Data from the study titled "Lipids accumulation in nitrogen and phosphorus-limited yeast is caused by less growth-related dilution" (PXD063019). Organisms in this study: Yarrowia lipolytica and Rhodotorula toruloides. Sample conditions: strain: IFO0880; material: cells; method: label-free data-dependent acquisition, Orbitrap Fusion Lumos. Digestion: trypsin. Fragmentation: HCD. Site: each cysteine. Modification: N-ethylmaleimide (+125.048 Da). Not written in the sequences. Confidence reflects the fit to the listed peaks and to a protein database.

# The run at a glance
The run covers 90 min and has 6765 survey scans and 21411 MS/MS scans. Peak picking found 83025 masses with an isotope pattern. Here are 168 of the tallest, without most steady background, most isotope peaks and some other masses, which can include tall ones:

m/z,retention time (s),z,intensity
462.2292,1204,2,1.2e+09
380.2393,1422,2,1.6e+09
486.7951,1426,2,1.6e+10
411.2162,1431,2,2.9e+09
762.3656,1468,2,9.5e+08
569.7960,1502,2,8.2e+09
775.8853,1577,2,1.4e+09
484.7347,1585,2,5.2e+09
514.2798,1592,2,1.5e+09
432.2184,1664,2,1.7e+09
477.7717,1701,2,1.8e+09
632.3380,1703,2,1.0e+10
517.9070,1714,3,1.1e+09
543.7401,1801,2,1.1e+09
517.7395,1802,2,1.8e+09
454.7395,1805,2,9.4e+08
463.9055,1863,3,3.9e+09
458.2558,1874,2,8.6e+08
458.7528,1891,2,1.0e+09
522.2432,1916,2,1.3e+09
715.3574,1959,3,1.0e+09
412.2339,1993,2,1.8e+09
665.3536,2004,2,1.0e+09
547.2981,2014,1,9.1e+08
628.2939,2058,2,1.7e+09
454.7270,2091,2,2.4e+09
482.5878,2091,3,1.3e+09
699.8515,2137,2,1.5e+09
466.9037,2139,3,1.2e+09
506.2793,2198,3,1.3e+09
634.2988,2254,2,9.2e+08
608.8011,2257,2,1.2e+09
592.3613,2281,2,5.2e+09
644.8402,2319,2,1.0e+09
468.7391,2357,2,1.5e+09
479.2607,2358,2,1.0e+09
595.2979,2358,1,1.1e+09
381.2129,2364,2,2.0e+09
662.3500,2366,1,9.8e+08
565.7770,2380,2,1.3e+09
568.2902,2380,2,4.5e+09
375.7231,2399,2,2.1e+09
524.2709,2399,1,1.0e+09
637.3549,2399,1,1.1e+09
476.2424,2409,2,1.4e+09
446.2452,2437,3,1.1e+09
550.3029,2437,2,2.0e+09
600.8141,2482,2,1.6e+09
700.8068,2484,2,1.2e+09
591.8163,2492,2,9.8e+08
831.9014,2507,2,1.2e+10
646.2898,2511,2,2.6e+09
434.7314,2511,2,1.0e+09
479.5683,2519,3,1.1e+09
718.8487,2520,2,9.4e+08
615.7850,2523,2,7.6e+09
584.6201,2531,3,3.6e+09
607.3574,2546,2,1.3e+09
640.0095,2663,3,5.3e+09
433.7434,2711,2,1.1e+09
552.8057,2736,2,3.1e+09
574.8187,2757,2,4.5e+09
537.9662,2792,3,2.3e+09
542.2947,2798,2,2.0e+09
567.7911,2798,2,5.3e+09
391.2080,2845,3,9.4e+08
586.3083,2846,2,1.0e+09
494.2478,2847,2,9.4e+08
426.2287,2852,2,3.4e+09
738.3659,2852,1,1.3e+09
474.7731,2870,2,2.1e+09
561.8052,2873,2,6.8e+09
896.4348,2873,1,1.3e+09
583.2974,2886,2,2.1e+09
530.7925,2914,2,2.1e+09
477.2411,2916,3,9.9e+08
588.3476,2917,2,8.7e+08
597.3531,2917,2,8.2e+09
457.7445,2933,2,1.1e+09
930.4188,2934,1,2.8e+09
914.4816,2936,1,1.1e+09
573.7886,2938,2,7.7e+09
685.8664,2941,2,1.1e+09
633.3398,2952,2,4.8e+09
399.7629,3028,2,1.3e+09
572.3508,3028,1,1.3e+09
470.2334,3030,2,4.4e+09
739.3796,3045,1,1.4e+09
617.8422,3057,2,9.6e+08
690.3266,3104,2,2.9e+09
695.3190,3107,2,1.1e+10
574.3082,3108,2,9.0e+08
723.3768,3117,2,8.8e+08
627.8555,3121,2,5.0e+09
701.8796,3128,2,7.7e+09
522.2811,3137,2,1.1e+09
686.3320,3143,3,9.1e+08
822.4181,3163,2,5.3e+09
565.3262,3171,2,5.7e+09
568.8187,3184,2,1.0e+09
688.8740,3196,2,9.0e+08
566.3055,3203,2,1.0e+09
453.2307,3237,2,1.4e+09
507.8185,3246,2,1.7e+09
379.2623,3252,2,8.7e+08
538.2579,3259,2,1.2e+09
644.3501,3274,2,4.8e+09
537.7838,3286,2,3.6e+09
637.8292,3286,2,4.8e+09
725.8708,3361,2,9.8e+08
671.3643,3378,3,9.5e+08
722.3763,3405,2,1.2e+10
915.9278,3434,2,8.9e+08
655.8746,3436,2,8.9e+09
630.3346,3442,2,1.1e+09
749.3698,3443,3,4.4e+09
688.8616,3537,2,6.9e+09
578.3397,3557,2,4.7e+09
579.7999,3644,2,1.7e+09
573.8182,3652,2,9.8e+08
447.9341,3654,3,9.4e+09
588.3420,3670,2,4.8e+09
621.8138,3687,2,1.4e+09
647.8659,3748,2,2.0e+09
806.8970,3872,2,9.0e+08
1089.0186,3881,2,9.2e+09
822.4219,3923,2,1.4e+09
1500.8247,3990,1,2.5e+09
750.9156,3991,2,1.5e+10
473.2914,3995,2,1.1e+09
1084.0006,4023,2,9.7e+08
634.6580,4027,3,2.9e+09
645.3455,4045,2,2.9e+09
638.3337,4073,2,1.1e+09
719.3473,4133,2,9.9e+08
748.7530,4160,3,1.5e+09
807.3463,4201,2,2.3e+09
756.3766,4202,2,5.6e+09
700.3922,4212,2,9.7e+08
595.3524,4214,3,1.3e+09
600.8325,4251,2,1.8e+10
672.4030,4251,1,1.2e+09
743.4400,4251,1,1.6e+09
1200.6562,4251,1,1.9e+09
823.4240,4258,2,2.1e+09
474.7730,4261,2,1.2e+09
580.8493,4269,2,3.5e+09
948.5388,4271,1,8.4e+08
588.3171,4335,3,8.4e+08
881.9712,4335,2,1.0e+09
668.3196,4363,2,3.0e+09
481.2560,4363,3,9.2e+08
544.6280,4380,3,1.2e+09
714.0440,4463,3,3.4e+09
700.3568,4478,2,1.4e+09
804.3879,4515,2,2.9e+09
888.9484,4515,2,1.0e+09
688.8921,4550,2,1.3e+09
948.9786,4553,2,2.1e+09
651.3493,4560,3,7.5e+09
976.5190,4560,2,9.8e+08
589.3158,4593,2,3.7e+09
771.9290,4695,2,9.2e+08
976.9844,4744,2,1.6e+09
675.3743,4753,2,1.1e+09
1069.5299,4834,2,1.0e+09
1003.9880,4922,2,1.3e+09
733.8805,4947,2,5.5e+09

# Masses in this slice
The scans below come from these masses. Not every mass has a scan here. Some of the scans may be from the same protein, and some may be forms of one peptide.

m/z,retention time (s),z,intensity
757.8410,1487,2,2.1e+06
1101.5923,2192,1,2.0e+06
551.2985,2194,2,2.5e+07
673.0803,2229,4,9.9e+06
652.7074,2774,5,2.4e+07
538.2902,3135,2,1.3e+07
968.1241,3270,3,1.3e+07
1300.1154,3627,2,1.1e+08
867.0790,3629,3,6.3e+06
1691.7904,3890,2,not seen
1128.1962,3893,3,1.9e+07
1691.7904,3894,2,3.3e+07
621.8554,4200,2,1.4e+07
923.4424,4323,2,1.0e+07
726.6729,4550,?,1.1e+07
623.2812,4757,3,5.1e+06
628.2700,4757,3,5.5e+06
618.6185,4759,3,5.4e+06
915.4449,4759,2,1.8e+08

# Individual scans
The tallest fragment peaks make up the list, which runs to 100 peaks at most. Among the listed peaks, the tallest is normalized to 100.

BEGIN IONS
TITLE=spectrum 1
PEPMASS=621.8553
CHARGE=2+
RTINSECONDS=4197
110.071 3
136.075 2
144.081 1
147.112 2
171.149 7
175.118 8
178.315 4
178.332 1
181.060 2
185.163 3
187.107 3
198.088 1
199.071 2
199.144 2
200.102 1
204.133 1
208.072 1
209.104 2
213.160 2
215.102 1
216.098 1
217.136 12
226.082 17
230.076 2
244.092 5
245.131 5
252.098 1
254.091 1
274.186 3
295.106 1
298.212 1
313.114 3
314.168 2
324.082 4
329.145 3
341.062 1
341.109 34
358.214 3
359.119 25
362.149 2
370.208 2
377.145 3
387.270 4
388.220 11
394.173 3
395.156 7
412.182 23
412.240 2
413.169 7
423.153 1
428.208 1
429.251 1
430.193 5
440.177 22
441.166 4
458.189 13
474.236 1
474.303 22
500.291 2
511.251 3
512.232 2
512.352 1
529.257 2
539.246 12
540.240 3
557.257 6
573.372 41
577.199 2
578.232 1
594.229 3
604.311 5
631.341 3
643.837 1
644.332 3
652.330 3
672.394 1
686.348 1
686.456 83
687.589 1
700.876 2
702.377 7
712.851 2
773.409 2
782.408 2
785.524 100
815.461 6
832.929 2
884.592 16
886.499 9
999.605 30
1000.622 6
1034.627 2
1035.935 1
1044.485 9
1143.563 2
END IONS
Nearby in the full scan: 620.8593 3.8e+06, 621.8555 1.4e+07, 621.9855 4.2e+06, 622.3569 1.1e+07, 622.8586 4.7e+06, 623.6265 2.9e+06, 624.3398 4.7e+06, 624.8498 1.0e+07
Marked peaks:
- y(1) +R, 175.12
- y(2) +V, 274.19
- y(3) +L, 387.27
- y(4) +S, 474.30
- y(5) +V, 573.37
- y(6) +I, 686.46
- y(7) +V, 785.52
- y(8) +V, 884.59
- b(2) +EN, 244.09
- b(3) +D, 359.12
- b(4) +V, 458.19
- b(5) +V, 557.26
- b(2)-H2O, 226.08
- b(3)-H2O, 341.11
- b(4)-H2O, 440.18
- b(4)-NH3, 441.17
- b(5)-H2O, 539.25
- b(6)-H2O, 652.33
- a(2), 216.10
- a(4), 430.19
- a(5), 529.26
- internal VV-CO, 171.15
- internal VI-CO, 185.16
- internal VS, 187.11
- internal VV, 199.14
- internal VI, 213.16
- internal DV, 215.10
- internal ND, 230.08
- internal NDV, 329.15
Ranked matches:
1) ENDVVIVSLVR, 99%
From: DNA helicase (AAT19DRAFT_9904, A0A2T0A1A7)
Apparently also in the isolation window: MILALANAGELK [z=2] - y(1) 147.11, b(2) 245.13, b(3) 358.21, b(4) 429.25, y(6) 631.34, y(7) 702.38, y(8) 815.46, y(9) 886.50

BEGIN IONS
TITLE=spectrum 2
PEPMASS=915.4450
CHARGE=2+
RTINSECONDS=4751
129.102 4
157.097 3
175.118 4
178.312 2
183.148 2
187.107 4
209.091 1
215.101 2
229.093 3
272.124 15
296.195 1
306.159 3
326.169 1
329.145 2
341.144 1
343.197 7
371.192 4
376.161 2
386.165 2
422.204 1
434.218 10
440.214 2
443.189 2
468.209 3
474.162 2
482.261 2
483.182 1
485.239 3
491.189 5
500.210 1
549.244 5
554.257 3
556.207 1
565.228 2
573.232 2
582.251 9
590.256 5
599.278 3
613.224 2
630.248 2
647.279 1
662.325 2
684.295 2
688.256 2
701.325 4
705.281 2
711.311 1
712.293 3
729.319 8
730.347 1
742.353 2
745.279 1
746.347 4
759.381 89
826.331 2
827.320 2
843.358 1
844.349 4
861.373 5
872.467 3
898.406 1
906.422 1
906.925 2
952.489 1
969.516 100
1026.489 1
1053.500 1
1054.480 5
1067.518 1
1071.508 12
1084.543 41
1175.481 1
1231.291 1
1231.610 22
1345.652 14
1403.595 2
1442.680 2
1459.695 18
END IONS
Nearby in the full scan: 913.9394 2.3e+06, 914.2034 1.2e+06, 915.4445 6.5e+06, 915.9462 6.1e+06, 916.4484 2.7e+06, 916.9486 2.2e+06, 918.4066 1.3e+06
Marked peaks:
- y(1) +R, 175.12
- y(2) +M, 306.16
- y(3) +Q, 434.22
- y(4) +D, 549.24
- y(5) +L, 662.33
- y(6) +P, 759.38
- y(7) +I, 872.47
- y(8) +P, 969.52
- y(9) +D, 1084.54
- y(10) +F, 1231.61
- y(11) +N, 1345.65
- y(12) +N, 1459.70
- y(12)++, 730.35
- b(2) +GV, 157.10
- b(3) +D, 272.12
- b(4) +V, 371.19
- b(5) +N, 485.24
- b(6) +N, 599.28
- b(7) +F, 746.35
- b(8) +D, 861.37
- b(10) +PI, 1071.51
- y(6)-NH3, 742.35
- y(8)-NH3, 952.49
- y(9)-NH3, 1067.52
- y(12)-NH3, 1442.68
- b(5)-NH3, 468.21
- b(6)-NH3, 582.25
- b(7)-NH3, 729.32
- b(8)-H2O, 843.36
- b(8)-NH3, 844.35
- b(10)-H2O, 1053.50
- b(10)-NH3, 1054.48
- a(2), 129.10
- a(4), 343.20
- p-NH3++, 906.93
- internal VD-CO, 187.11
- internal VD, 215.10
- internal NN, 229.09
- internal DPI, 326.17
- internal DVN, 329.15
- internal NNF, 376.16
- internal DVNN, 443.19
- internal NNFD, 491.19
Ranked matches:
1) GVDVNNFDPIPLDQMR, 99%
From: BY PROTMAP: gi|472586288|gb|EMS23816.1| glycogen synthase kinase 3 beta [Rhodosporidium toruloides NP11] (FGENESH: predicted gene_12.171, A0A0K3CNT7)

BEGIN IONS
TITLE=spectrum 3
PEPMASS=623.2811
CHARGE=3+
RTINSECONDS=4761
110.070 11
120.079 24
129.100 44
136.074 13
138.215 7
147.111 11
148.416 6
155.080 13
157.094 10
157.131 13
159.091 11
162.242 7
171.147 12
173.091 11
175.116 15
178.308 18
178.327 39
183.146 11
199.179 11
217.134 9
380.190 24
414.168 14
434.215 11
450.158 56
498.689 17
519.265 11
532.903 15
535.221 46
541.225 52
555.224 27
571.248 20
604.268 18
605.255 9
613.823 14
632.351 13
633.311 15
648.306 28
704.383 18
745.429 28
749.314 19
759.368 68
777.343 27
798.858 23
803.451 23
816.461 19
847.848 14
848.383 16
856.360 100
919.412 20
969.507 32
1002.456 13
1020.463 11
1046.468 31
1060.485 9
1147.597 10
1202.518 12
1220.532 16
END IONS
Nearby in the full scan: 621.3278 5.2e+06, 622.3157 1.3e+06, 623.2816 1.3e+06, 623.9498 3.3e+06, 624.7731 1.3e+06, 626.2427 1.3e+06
Marked peaks:
- y(1) +R, 175.12
- y(3) +QM, 434.22
- y(6) +PLD, 759.37
- y(6)++, 380.19
- y(8) +PI, 969.51
- y(12)++, 749.31
- y(13)++ +V, 798.86
- y(13)+++, 532.90
- y(14)++ +D, 856.36
- y(14)+++, 571.25
- y(15)+++ +V, 604.27
- b(2) +GV, 157.09
- y(14)-NH3++, 847.85
- a(2), 129.10
- imm(F), 120.08
Ranked matches:
1) GVDVNNFDPIPLDQMR and a calcium ion in place of two protons (+37.947 Da), position not fixed by the fragments, 40%
2) other, 60%
From: BY PROTMAP: gi|472586288|gb|EMS23816.1| glycogen synthase kinase 3 beta [Rhodosporidium toruloides NP11] (FGENESH: predicted gene_12.171, A0A0K3CNT7), if the peptide is right

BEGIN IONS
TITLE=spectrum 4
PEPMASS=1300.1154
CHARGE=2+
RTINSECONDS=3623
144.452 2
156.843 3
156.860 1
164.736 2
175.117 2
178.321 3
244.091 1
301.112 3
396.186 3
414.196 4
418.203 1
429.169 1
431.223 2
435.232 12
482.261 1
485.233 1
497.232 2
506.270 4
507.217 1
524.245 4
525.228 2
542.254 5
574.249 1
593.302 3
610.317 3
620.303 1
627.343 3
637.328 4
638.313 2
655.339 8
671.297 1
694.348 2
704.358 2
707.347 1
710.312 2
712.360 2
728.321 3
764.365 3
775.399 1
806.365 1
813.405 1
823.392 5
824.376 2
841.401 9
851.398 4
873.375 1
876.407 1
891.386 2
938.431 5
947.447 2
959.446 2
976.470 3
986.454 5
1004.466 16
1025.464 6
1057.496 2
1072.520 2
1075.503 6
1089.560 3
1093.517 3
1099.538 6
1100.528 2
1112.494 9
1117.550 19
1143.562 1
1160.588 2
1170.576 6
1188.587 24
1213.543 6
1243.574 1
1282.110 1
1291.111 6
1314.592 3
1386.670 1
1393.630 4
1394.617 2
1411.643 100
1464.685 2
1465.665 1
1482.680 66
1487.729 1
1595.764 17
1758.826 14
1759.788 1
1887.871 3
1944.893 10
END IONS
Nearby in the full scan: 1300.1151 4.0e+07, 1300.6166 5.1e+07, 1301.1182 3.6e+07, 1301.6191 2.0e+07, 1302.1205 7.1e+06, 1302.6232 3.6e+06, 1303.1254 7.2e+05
Marked peaks:
- y(1) +R, 175.12
- y(3) +PY, 435.23
- y(4) +A, 506.27
- y(5) +S, 593.30
- y(6) +N, 707.35
- y(7) +G, 764.37
- y(8) +S, 851.40
- y(9) +S, 938.43
- y(10) +S, 1025.46
- y(11) +S, 1112.49
- y(12) +T, 1213.54
- y(13) +T, 1314.59
- y(14) +P, 1411.64
- y(15) +A, 1482.68
- y(16) +I, 1595.76
- y(17) +Y, 1758.83
- y(18) +E, 1887.87
- y(19) +G, 1944.89
- y(21)++ +QL, 1093.52
- y(25)++, 1243.57
- b(5), 414.20
- b(6) +Q, 542.25
- b(7) +L, 655.34
- b(8) +G, 712.36
- b(9) +E, 841.40
- b(10) +Y, 1004.47
- b(11) +I, 1117.55
- b(12) +A, 1188.59
- b(15) +PTT, 1487.73
- y(3)-NH3, 418.20
- y(14)-H2O, 1393.63
- y(14)-NH3, 1394.62
- y(15)-NH3, 1465.67
- b(5)-H2O, 396.19
- b(6)-H2O, 524.25
- b(6)-NH3, 525.23
- b(7)-H2O, 637.33
- b(7)-NH3, 638.31
- b(8)-H2O, 694.35
- b(9)-H2O, 823.39
- b(9)-NH3, 824.38
- b(10)-H2O, 986.45
- b(11)-H2O, 1099.54
- b(11)-NH3, 1100.53
- b(12)-H2O, 1170.58
- a(7), 627.34
- a(9), 813.41
- a(10), 976.47
- a(11), 1089.56
- a(12), 1160.59
- p-H2O++, 1291.11
- internal DQ, 244.09
- internal GDQ, 301.11
Ranked matches:
1) LGAGDQLGEYIAPTTSSSSGNSAPYR, 99%
From: Rho GTPase (Rt10032_c01g0248, A0A511K7A8)

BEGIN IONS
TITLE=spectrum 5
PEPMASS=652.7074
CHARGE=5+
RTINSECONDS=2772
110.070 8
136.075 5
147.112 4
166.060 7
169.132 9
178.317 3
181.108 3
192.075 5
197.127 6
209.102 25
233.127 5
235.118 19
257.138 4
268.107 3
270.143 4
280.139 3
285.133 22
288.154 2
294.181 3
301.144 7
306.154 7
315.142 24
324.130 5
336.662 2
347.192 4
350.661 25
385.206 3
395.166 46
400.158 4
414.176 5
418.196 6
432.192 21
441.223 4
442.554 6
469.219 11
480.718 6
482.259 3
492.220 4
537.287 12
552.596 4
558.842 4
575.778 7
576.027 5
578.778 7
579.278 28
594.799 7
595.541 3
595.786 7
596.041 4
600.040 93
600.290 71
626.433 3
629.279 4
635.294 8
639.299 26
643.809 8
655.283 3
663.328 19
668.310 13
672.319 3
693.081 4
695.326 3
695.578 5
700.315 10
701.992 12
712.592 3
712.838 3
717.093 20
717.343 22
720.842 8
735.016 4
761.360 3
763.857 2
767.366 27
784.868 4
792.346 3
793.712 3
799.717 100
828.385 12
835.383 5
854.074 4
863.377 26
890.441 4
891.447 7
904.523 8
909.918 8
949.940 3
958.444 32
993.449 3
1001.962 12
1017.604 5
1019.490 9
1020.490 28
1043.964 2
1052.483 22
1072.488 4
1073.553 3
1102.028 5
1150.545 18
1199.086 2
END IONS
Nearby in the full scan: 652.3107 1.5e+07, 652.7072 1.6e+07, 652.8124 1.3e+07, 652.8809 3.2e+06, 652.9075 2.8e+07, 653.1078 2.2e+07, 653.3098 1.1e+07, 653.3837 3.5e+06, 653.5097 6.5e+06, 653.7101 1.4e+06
Marked peaks:
- y(10)++, 537.29
- y(11)++ +D, 594.80
- y(12)++ +H, 663.33
- y(12)+++, 442.55
- y(13)++ +D, 720.84
- y(14)++ +Q, 784.87
- y(15)++ +S, 828.39
- y(15)+++, 552.60
- y(16)++ +Y, 909.92
- y(17)++ +P, 958.44
- y(17)+++, 639.30
- y(18)++ +S, 1001.96
- y(18)+++, 668.31
- y(19)++ +T, 1052.48
- y(19)+++, 701.99
- y(20)++ +V, 1102.03
- y(20)+++, 735.02
- y(21)++ +P, 1150.55
- y(21)+++, 767.37
- y(22)+++ +P, 799.72
- y(23)+++ +Y, 854.07
- b(2) +AH, 209.10
- b(3) +A, 280.14
- b(4) +D, 395.17
- b(5) +P, 492.22
- b(6) +H, 629.28
- b(6)++, 315.14
- b(7) +A, 700.32
- b(7)++, 350.66
- b(8) +Y, 863.38
- b(8)++, 432.19
- b(9)++ +P, 480.72
- b(11)++ +PV, 578.78
- y(17)-NH3++, 949.94
- y(18)-NH3++, 993.45
- y(19)-NH3++, 1043.96
- a(2), 181.11
- a(7), 672.32
- a(8), 835.38
- internal PV-CO, 169.13
- internal PV, 197.13
- internal PH, 235.12
- internal VTS-H2O, 270.14
- internal VTS, 288.15
- internal PPV, 294.18
- internal PHA, 306.15
- internal HAD, 324.13
- internal PVTS, 385.21
- internal PHAY, 469.22
- internal PPVTS, 482.26
- imm(H), 110.07
- imm(Y), 136.08
Ranked matches:
1) AHADPHAYPPVTSPYSQDHDAGMAAPRPFR, 99%
From: a variant or close relative of Rho GTPase (Rt10032_c01g0248, A0A511K7A8)

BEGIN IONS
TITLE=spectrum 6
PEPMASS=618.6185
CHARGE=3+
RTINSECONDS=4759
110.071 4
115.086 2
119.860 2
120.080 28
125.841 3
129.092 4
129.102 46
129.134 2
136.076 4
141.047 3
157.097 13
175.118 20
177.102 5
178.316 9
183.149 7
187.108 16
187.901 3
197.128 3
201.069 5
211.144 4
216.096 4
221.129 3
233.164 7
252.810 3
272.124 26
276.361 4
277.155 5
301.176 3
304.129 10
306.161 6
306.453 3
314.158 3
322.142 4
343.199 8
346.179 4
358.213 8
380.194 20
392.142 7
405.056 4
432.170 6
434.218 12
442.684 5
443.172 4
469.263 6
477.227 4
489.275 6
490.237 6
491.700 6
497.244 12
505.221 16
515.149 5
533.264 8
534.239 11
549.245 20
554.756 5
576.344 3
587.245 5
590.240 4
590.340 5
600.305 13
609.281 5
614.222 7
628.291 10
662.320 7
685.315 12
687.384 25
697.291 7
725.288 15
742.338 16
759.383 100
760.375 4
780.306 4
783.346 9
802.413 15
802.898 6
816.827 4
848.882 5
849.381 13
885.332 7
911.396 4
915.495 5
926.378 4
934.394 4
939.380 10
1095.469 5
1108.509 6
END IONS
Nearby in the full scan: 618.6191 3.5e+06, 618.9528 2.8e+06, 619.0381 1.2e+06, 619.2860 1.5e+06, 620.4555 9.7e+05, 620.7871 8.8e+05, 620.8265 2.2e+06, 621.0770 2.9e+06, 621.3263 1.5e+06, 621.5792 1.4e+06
Relative to scan 2, this peptide measures about 23.96 Da heavier. The peaks in common include scan 2's b(2), b(3), y(1), y(2), y(3), y(4) and y(6). Moved by the same mass, divided by the ion's charge: scan 2's b(8) to 885.33, b(10) to 1095.47, y(9) to 1108.51, y(12)++ to 742.34.
Marked peaks:
- y(1) +R, 175.12
- y(2) +M, 306.16
- y(3) +Q, 434.22
- y(4) +D, 549.25
- y(6) +PL, 759.38
- y(6)++, 380.19
- y(9) +D(al)PI, 1108.51
- y(9)++, 554.76
- y(10)++ +F, 628.29
- y(11)++ +N, 685.32
- y(12)++ +N, 742.34
- y(14)++ +DV, 849.38
- b(2) +GV, 157.10
- b(3) +D, 272.12
- b(8), 885.33
- b(10) +PI, 1095.47
- y(13)-NH3++, 783.35
- a(2), 129.10
- internal PI-CO, 183.15
- internal PI, 211.14
- internal NNFD(al), 515.15
- imm(F), 120.08
Ranked matches:
1) GVDVNNFDPIPLDQMR plus an aluminium ion in place of three protons (+23.958 Da), site not determined, 90%
From: BY PROTMAP: gi|472586288|gb|EMS23816.1| glycogen synthase kinase 3 beta [Rhodosporidium toruloides NP11] (FGENESH: predicted gene_12.171, A0A0K3CNT7)

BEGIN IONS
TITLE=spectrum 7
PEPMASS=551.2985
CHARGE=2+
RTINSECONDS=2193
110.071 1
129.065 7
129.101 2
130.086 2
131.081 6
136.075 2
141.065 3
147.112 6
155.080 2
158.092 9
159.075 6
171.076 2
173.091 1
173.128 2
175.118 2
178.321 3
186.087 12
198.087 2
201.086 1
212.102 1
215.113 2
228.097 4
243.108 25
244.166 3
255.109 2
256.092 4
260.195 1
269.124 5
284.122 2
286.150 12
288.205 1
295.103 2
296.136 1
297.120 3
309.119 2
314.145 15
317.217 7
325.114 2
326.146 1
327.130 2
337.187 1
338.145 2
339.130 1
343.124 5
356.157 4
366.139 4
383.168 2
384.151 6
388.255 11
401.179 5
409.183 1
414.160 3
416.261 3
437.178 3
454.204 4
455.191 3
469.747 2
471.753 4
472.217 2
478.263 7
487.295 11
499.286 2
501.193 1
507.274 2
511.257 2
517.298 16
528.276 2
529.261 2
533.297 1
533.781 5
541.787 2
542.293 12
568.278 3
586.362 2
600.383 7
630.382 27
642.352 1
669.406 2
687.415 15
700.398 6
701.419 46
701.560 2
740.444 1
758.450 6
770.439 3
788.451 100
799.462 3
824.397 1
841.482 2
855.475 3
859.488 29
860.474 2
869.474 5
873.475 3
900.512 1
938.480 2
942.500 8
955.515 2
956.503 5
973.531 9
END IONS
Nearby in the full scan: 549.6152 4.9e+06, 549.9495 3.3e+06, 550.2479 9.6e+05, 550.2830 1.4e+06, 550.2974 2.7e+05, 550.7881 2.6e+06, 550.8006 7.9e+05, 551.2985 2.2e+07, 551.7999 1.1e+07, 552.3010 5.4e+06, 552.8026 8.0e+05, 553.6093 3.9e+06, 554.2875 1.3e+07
Marked peaks:
- y(1) +K, 147.11
- y(2) +I, 260.20
- y(3) +G, 317.22
- y(4) +A, 388.26
- y(5) +E, 517.30
- y(6) +I, 630.38
- y(7) +A, 701.42
- y(8) +S, 788.45
- y(9) +A, 859.49
- y(10) +N, 973.53
- b(2) +GA, 129.07
- b(3) +N, 243.11
- b(4) +A, 314.15
- b(5) +S, 401.18
- b(6) +A, 472.22
- y(1)-H2O, 129.10
- y(1)-NH3, 130.09
- y(5)-H2O, 499.29
- y(8)-H2O, 770.44
- y(9)-H2O, 841.48
- y(10)-H2O, 955.52
- y(10)-NH3, 956.50
- y(10)-H2O++, 478.26
- b(4)-H2O, 296.14
- b(4)-NH3, 297.12
- b(5)-H2O, 383.17
- b(5)-NH3, 384.15
- b(6)-H2O, 454.20
- b(6)-NH3, 455.19
- b(7)-NH3, 568.28
- b(10)-H2O, 824.40
- a(3), 215.11
- a(4), 286.15
- p-H2O++, 542.29
- internal AS-CO, 131.08
- internal AS-H2O, 141.07
- internal AN-CO, 158.09
- internal AS, 159.08
- internal EA-CO, 173.09
- internal AN, 186.09
- internal EA, 201.09
Ranked matches:
1) GANASAIEAGIK, 99%
From: Thioredoxin (Rt10032_c08g3645, A0A511KGX9)

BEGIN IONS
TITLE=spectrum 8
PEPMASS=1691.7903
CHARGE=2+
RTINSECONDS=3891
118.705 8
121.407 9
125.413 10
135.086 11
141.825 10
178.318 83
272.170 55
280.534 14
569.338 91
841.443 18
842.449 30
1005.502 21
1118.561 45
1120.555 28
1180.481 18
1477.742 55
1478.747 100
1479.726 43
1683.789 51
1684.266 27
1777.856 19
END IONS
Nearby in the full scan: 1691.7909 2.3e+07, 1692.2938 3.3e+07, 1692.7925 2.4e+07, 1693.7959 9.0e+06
Marked peaks:
- y(2) +PR, 272.17
- y(5) +PSL, 569.34
- y(8) +GSQ, 841.44
- y(10) +NY, 1118.56
- y(13) +PYV, 1477.74
Ranked matches:
1) QGSSANSSTNSIDEQTGQLPYVNYGSQPSLPR, 60%
2) other, 40%
From: Rho GTPase (Rt10032_c01g0248, A0A511K7A8), if the peptide is right

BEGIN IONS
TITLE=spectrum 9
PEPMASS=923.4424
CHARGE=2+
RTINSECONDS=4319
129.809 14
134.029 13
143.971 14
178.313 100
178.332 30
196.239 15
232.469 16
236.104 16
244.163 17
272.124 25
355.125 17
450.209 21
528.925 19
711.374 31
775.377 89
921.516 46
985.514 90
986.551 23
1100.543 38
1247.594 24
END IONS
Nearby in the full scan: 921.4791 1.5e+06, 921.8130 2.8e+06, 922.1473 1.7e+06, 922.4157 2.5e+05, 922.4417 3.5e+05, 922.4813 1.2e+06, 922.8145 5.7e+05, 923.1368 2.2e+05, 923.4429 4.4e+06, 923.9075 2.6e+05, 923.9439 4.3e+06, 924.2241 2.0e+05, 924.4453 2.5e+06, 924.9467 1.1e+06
Compared with scan 2, the neutral mass is about 15.99 Da heavier. Shared peaks include that scan's b(3). Shifted by that mass: that scan's y(3) to 450.21, y(6) to 775.38, y(8) to 985.51, y(9) to 1100.54.
Marked peaks:
- y(3) +QM(ox)R, 450.21
- y(6) +PLD, 775.38
- y(8) +PI, 985.51
- y(9) +D, 1100.54
- b(3) +GVD, 272.12
- y(6)-CH4SO, 711.37
- y(8)-CH4SO, 921.52
Ranked matches:
1) GVDVNNFDPIPLDQM(ox)R, 90%
From: BY PROTMAP: gi|472586288|gb|EMS23816.1| glycogen synthase kinase 3 beta [Rhodosporidium toruloides NP11] (FGENESH: predicted gene_12.171, A0A0K3CNT7)

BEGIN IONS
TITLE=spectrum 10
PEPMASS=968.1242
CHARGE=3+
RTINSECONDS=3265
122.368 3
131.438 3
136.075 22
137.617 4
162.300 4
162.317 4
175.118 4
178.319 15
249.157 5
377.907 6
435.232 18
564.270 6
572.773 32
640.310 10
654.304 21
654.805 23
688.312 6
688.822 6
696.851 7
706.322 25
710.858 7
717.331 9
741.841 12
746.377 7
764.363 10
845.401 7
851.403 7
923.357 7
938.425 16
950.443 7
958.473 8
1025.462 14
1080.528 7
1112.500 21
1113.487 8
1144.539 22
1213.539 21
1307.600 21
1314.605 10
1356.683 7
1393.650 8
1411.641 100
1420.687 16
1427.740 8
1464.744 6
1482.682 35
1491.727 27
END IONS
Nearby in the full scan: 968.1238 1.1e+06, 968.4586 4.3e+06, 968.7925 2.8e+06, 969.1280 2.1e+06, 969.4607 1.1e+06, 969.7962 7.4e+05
Against scan 4, this peptide measures about 303.13 Da heavier. Shared peaks include scan 4's y(8), y(9), y(10), y(11), y(12), y(13), y(14) and y(15). Moved by the same mass: that scan's b(5) to 717.33 (b(7) here), b(6) to 845.40 (b(8) here), b(7) to 958.47 (b(9) here), b(9) to 1144.54 (b(11) here), b(10) to 1307.60 (b(12) here).
Marked peaks:
- y(1) +R, 175.12
- y(3) +PY, 435.23
- y(7), 764.36
- y(8) +S, 851.40
- y(9) +S, 938.43
- y(10) +S, 1025.46
- y(11) +S, 1112.50
- y(12) +T, 1213.54
- y(13) +T, 1314.61
- y(14) +P, 1411.64
- y(14)++, 706.32
- y(15) +A, 1482.68
- y(15)++, 741.84
- b(7), 717.33
- b(8) +Q, 845.40
- b(9) +L, 958.47
- b(11) +GE, 1144.54
- b(11)++, 572.77
- b(12) +Y, 1307.60
- b(12)++, 654.30
- b(13) +I, 1420.69
- b(13)++, 710.86
- b(14) +A, 1491.73
- b(14)++, 746.38
- y(14)-H2O, 1393.65
- b(11)-NH3++, 564.27
- b(13)-CH4SO, 1356.68
- imm(Y), 136.08
- b(12)++ iso1, 654.81
Ranked matches:
1) M(ox)RLGAGDQLGEYIAPTTSSSSGNSAPYR, 99%
From: Rho GTPase (Rt10032_c01g0248, A0A511K7A8)

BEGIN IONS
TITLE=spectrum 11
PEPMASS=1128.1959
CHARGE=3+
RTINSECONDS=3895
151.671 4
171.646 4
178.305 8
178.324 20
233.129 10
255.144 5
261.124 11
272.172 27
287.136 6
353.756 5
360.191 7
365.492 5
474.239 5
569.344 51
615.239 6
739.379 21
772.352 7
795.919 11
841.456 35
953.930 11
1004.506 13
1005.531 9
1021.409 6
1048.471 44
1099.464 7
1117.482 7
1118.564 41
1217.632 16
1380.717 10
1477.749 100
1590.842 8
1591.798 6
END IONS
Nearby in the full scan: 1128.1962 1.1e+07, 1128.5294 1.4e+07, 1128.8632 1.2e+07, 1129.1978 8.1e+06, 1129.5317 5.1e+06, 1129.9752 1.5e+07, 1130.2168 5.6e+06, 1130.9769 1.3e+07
Marked peaks:
- y(2) +PR, 272.17
- y(5) +PSL, 569.34
- y(8) +GSQ, 841.46
- y(10) +NY, 1118.56
- y(11) +V, 1217.63
- y(13) +PY, 1477.75
- y(13)++, 739.38
- y(14) +L, 1590.84
- y(14)++, 795.92
- y(2)-NH3, 255.14
- b(7)-NH3, 615.24
- b(12)-NH3, 1117.48
- internal PY-CO, 233.13
- internal PY, 261.12
- internal QTG, 287.14
- internal PYV, 360.19
- internal PYVN, 474.24
Ranked matches:
1) QGSSANSSTNSIDEQTGQLPYVNYGSQPSLPR, 90%
From: Rho GTPase (Rt10032_c01g0248, A0A511K7A8)

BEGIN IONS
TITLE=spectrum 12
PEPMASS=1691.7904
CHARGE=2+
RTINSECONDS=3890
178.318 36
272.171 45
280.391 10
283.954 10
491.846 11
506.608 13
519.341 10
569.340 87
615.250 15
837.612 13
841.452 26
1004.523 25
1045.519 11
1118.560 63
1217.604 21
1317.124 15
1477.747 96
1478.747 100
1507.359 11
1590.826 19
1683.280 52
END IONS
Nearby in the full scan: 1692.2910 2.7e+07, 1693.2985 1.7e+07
Same neutral mass as scan 11, at another charge and at about the same time. The peaks in common include that scan's y(2), y(5), y(8), y(10), y(13) and y(14).
Marked peaks:
- y(2) +PR, 272.17
- y(5) +PSL, 569.34
- y(8) +GSQ, 841.45
- y(9) +Y, 1004.52
- y(10) +N, 1118.56
- y(13) +PYV, 1477.75
- y(14) +L, 1590.83
- p-NH3++, 1683.28
- y(13) iso1, 1478.75
Ranked matches:
1) QGSSANSSTNSIDEQTGQLPYVNYGSQPSLPR, 90%
From: Rho GTPase (Rt10032_c01g0248, A0A511K7A8)

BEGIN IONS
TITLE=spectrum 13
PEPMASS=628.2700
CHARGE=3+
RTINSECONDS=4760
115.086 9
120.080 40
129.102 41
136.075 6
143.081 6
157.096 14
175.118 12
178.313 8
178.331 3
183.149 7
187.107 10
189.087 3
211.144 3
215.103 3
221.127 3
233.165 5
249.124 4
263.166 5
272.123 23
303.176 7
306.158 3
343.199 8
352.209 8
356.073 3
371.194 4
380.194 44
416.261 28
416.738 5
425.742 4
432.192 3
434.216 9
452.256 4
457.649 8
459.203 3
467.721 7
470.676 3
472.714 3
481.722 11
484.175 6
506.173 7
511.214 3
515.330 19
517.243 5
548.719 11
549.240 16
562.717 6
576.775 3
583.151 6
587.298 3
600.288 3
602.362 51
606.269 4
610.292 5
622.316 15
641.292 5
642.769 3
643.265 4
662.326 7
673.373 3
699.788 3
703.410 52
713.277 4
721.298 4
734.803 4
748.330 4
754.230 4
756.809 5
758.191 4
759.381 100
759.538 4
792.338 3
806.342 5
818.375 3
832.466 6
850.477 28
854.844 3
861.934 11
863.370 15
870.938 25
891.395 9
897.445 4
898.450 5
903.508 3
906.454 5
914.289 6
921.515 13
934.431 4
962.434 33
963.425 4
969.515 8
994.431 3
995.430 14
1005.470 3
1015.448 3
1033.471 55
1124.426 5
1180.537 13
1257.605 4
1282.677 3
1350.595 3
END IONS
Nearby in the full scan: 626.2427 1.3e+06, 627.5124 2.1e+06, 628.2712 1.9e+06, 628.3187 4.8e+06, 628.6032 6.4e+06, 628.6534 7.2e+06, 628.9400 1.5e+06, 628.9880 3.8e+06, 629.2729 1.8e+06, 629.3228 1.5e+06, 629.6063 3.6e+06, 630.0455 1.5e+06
Compared with scan 2, the neutral mass is about 52.91 Da heavier. Recurring here: that scan's b(4), y(1), y(2), y(3), y(4), y(5), y(6) and y(8). Moved by the same mass, divided by the ion's charge: that scan's b(8) to 914.29, b(10) to 1124.43, y(12)++ to 756.81.
Marked peaks:
- y(1) +R, 175.12
- y(2) +M, 306.16
- y(3) +Q, 434.22
- y(4) +D, 549.24
- y(5) +L, 662.33
- y(6) +P, 759.38
- y(6)++, 380.19
- y(8) +PI, 969.52
- y(10)++ +FD(fe), 642.77
- y(11)++ +N, 699.79
- y(12)++ +N, 756.81
- y(13)++ +V, 806.34
- b(2) +GV, 157.10
- b(3) +D, 272.12
- b(4) +V, 371.19
- b(8), 914.29
- b(10) +PI, 1124.43
- y(14)-H2O++, 854.84
- a(2), 129.10
- a(4), 343.20
- imm(F), 120.08
- y(10)++ iso1, 643.27
Ranked matches:
1) GVDVNNFDPIPLDQMR plus an iron(III) ion in place of three protons (+52.911 Da), site not determined, 90%
From: BY PROTMAP: gi|472586288|gb|EMS23816.1| glycogen synthase kinase 3 beta [Rhodosporidium toruloides NP11] (FGENESH: predicted gene_12.171, A0A0K3CNT7)

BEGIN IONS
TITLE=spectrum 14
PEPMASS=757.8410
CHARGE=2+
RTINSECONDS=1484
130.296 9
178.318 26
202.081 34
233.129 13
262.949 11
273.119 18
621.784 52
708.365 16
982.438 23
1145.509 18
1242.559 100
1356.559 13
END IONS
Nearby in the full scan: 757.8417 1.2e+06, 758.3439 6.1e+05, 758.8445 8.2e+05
Marked peaks:
- y(8), 982.44
- y(9) +Y, 1145.51
- y(10) +P, 1242.56
- y(10)++, 621.78
- b(2) +NS, 202.08
- b(3) +A, 273.12
Ranked matches:
1) NSAPYYQEESAQK, 90%
From: BY PROTMAP: gi|472588412|gb|EMS25884.1| guanine deaminase [Rhodosporidium toruloides NP11] gi|647396203|emb|CDR38227.1| RHTO0S03e06282g1_1 [Rhodosporidium toruloides] (FGENESH: predicted gene_1.609, A0A0K3C7E3)

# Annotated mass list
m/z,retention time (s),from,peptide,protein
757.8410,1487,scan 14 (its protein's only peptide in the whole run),NSAPYYQEESAQK,BY PROTMAP: gi|472588412|gb|EMS25884.1| guanine deaminase [Rhodosporidium toruloides NP11] gi|647396203|emb|CDR38227.1| RHTO0S03e06282g1_1 [Rhodosporidium toruloides] (A0A0K3C7E3) (rests on one peptide)
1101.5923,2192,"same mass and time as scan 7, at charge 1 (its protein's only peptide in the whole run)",GANASAIEAGIK,Thioredoxin (A0A511KGX9) (rests on one peptide)
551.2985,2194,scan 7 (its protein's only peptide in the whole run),GANASAIEAGIK,Thioredoxin (A0A511KGX9) (rests on one peptide)
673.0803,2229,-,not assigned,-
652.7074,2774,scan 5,AHADPHAYPPVTSPYSQDHDAGMAAPRPFR,a variant or close relative of Rho GTPase (A0A511K7A8)
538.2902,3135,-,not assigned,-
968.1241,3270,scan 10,M(ox)RLGAGDQLGEYIAPTTSSSSGNSAPYR,Rho GTPase (A0A511K7A8)
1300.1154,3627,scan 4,LGAGDQLGEYIAPTTSSSSGNSAPYR,Rho GTPase (A0A511K7A8)
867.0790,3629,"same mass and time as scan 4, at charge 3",LGAGDQLGEYIAPTTSSSSGNSAPYR,Rho GTPase (A0A511K7A8)
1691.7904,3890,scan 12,QGSSANSSTNSIDEQTGQLPYVNYGSQPSLPR,Rho GTPase (A0A511K7A8)
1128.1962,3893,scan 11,QGSSANSSTNSIDEQTGQLPYVNYGSQPSLPR,Rho GTPase (A0A511K7A8)
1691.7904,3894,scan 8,QGSSANSSTNSIDEQTGQLPYVNYGSQPSLPR (uncertain),"Rho GTPase (A0A511K7A8), if the peptide is right"
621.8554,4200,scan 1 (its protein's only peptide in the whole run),ENDVVIVSLVR,DNA helicase (A0A2T0A1A7) (rests on one peptide)
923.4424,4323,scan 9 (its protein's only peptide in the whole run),GVDVNNFDPIPLDQM(ox)R,BY PROTMAP: gi|472586288|gb|EMS23816.1| glycogen synthase kinase 3 beta [Rhodosporidium toruloides NP11] (A0A0K3CNT7) (rests on one peptide)
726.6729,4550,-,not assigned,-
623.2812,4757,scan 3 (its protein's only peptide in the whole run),GVDVNNFDPIPLDQMR + a calcium ion in place of two protons (+37.947 Da) (site open) (only a guess),"BY PROTMAP: gi|472586288|gb|EMS23816.1| glycogen synthase kinase 3 beta [Rhodosporidium toruloides NP11] (A0A0K3CNT7), if the peptide is right (rests on one peptide)"
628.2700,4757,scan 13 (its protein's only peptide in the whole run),GVDVNNFDPIPLDQMR with an iron(III) ion in place of three protons (+52.911 Da) (unlocalised),BY PROTMAP: gi|472586288|gb|EMS23816.1| glycogen synthase kinase 3 beta [Rhodosporidium toruloides NP11] (A0A0K3CNT7) (rests on one peptide)
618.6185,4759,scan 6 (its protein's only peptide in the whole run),"GVDVNNFDPIPLDQMR and an aluminium ion in place of three protons (+23.958 Da), position not fixed by the fragments",BY PROTMAP: gi|472586288|gb|EMS23816.1| glycogen synthase kinase 3 beta [Rhodosporidium toruloides NP11] (A0A0K3CNT7) (rests on one peptide)
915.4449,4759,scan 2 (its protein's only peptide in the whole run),GVDVNNFDPIPLDQMR,BY PROTMAP: gi|472586288|gb|EMS23816.1| glycogen synthase kinase 3 beta [Rhodosporidium toruloides NP11] (A0A0K3CNT7) (rests on one peptide)

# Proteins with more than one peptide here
- Scans 4, 5, 10, 11 and 12: 4 peptides of Rho GTPase (Rt10032_c01g0248, A0A511K7A8) or of its close relatives. Scan 8 may belong here too.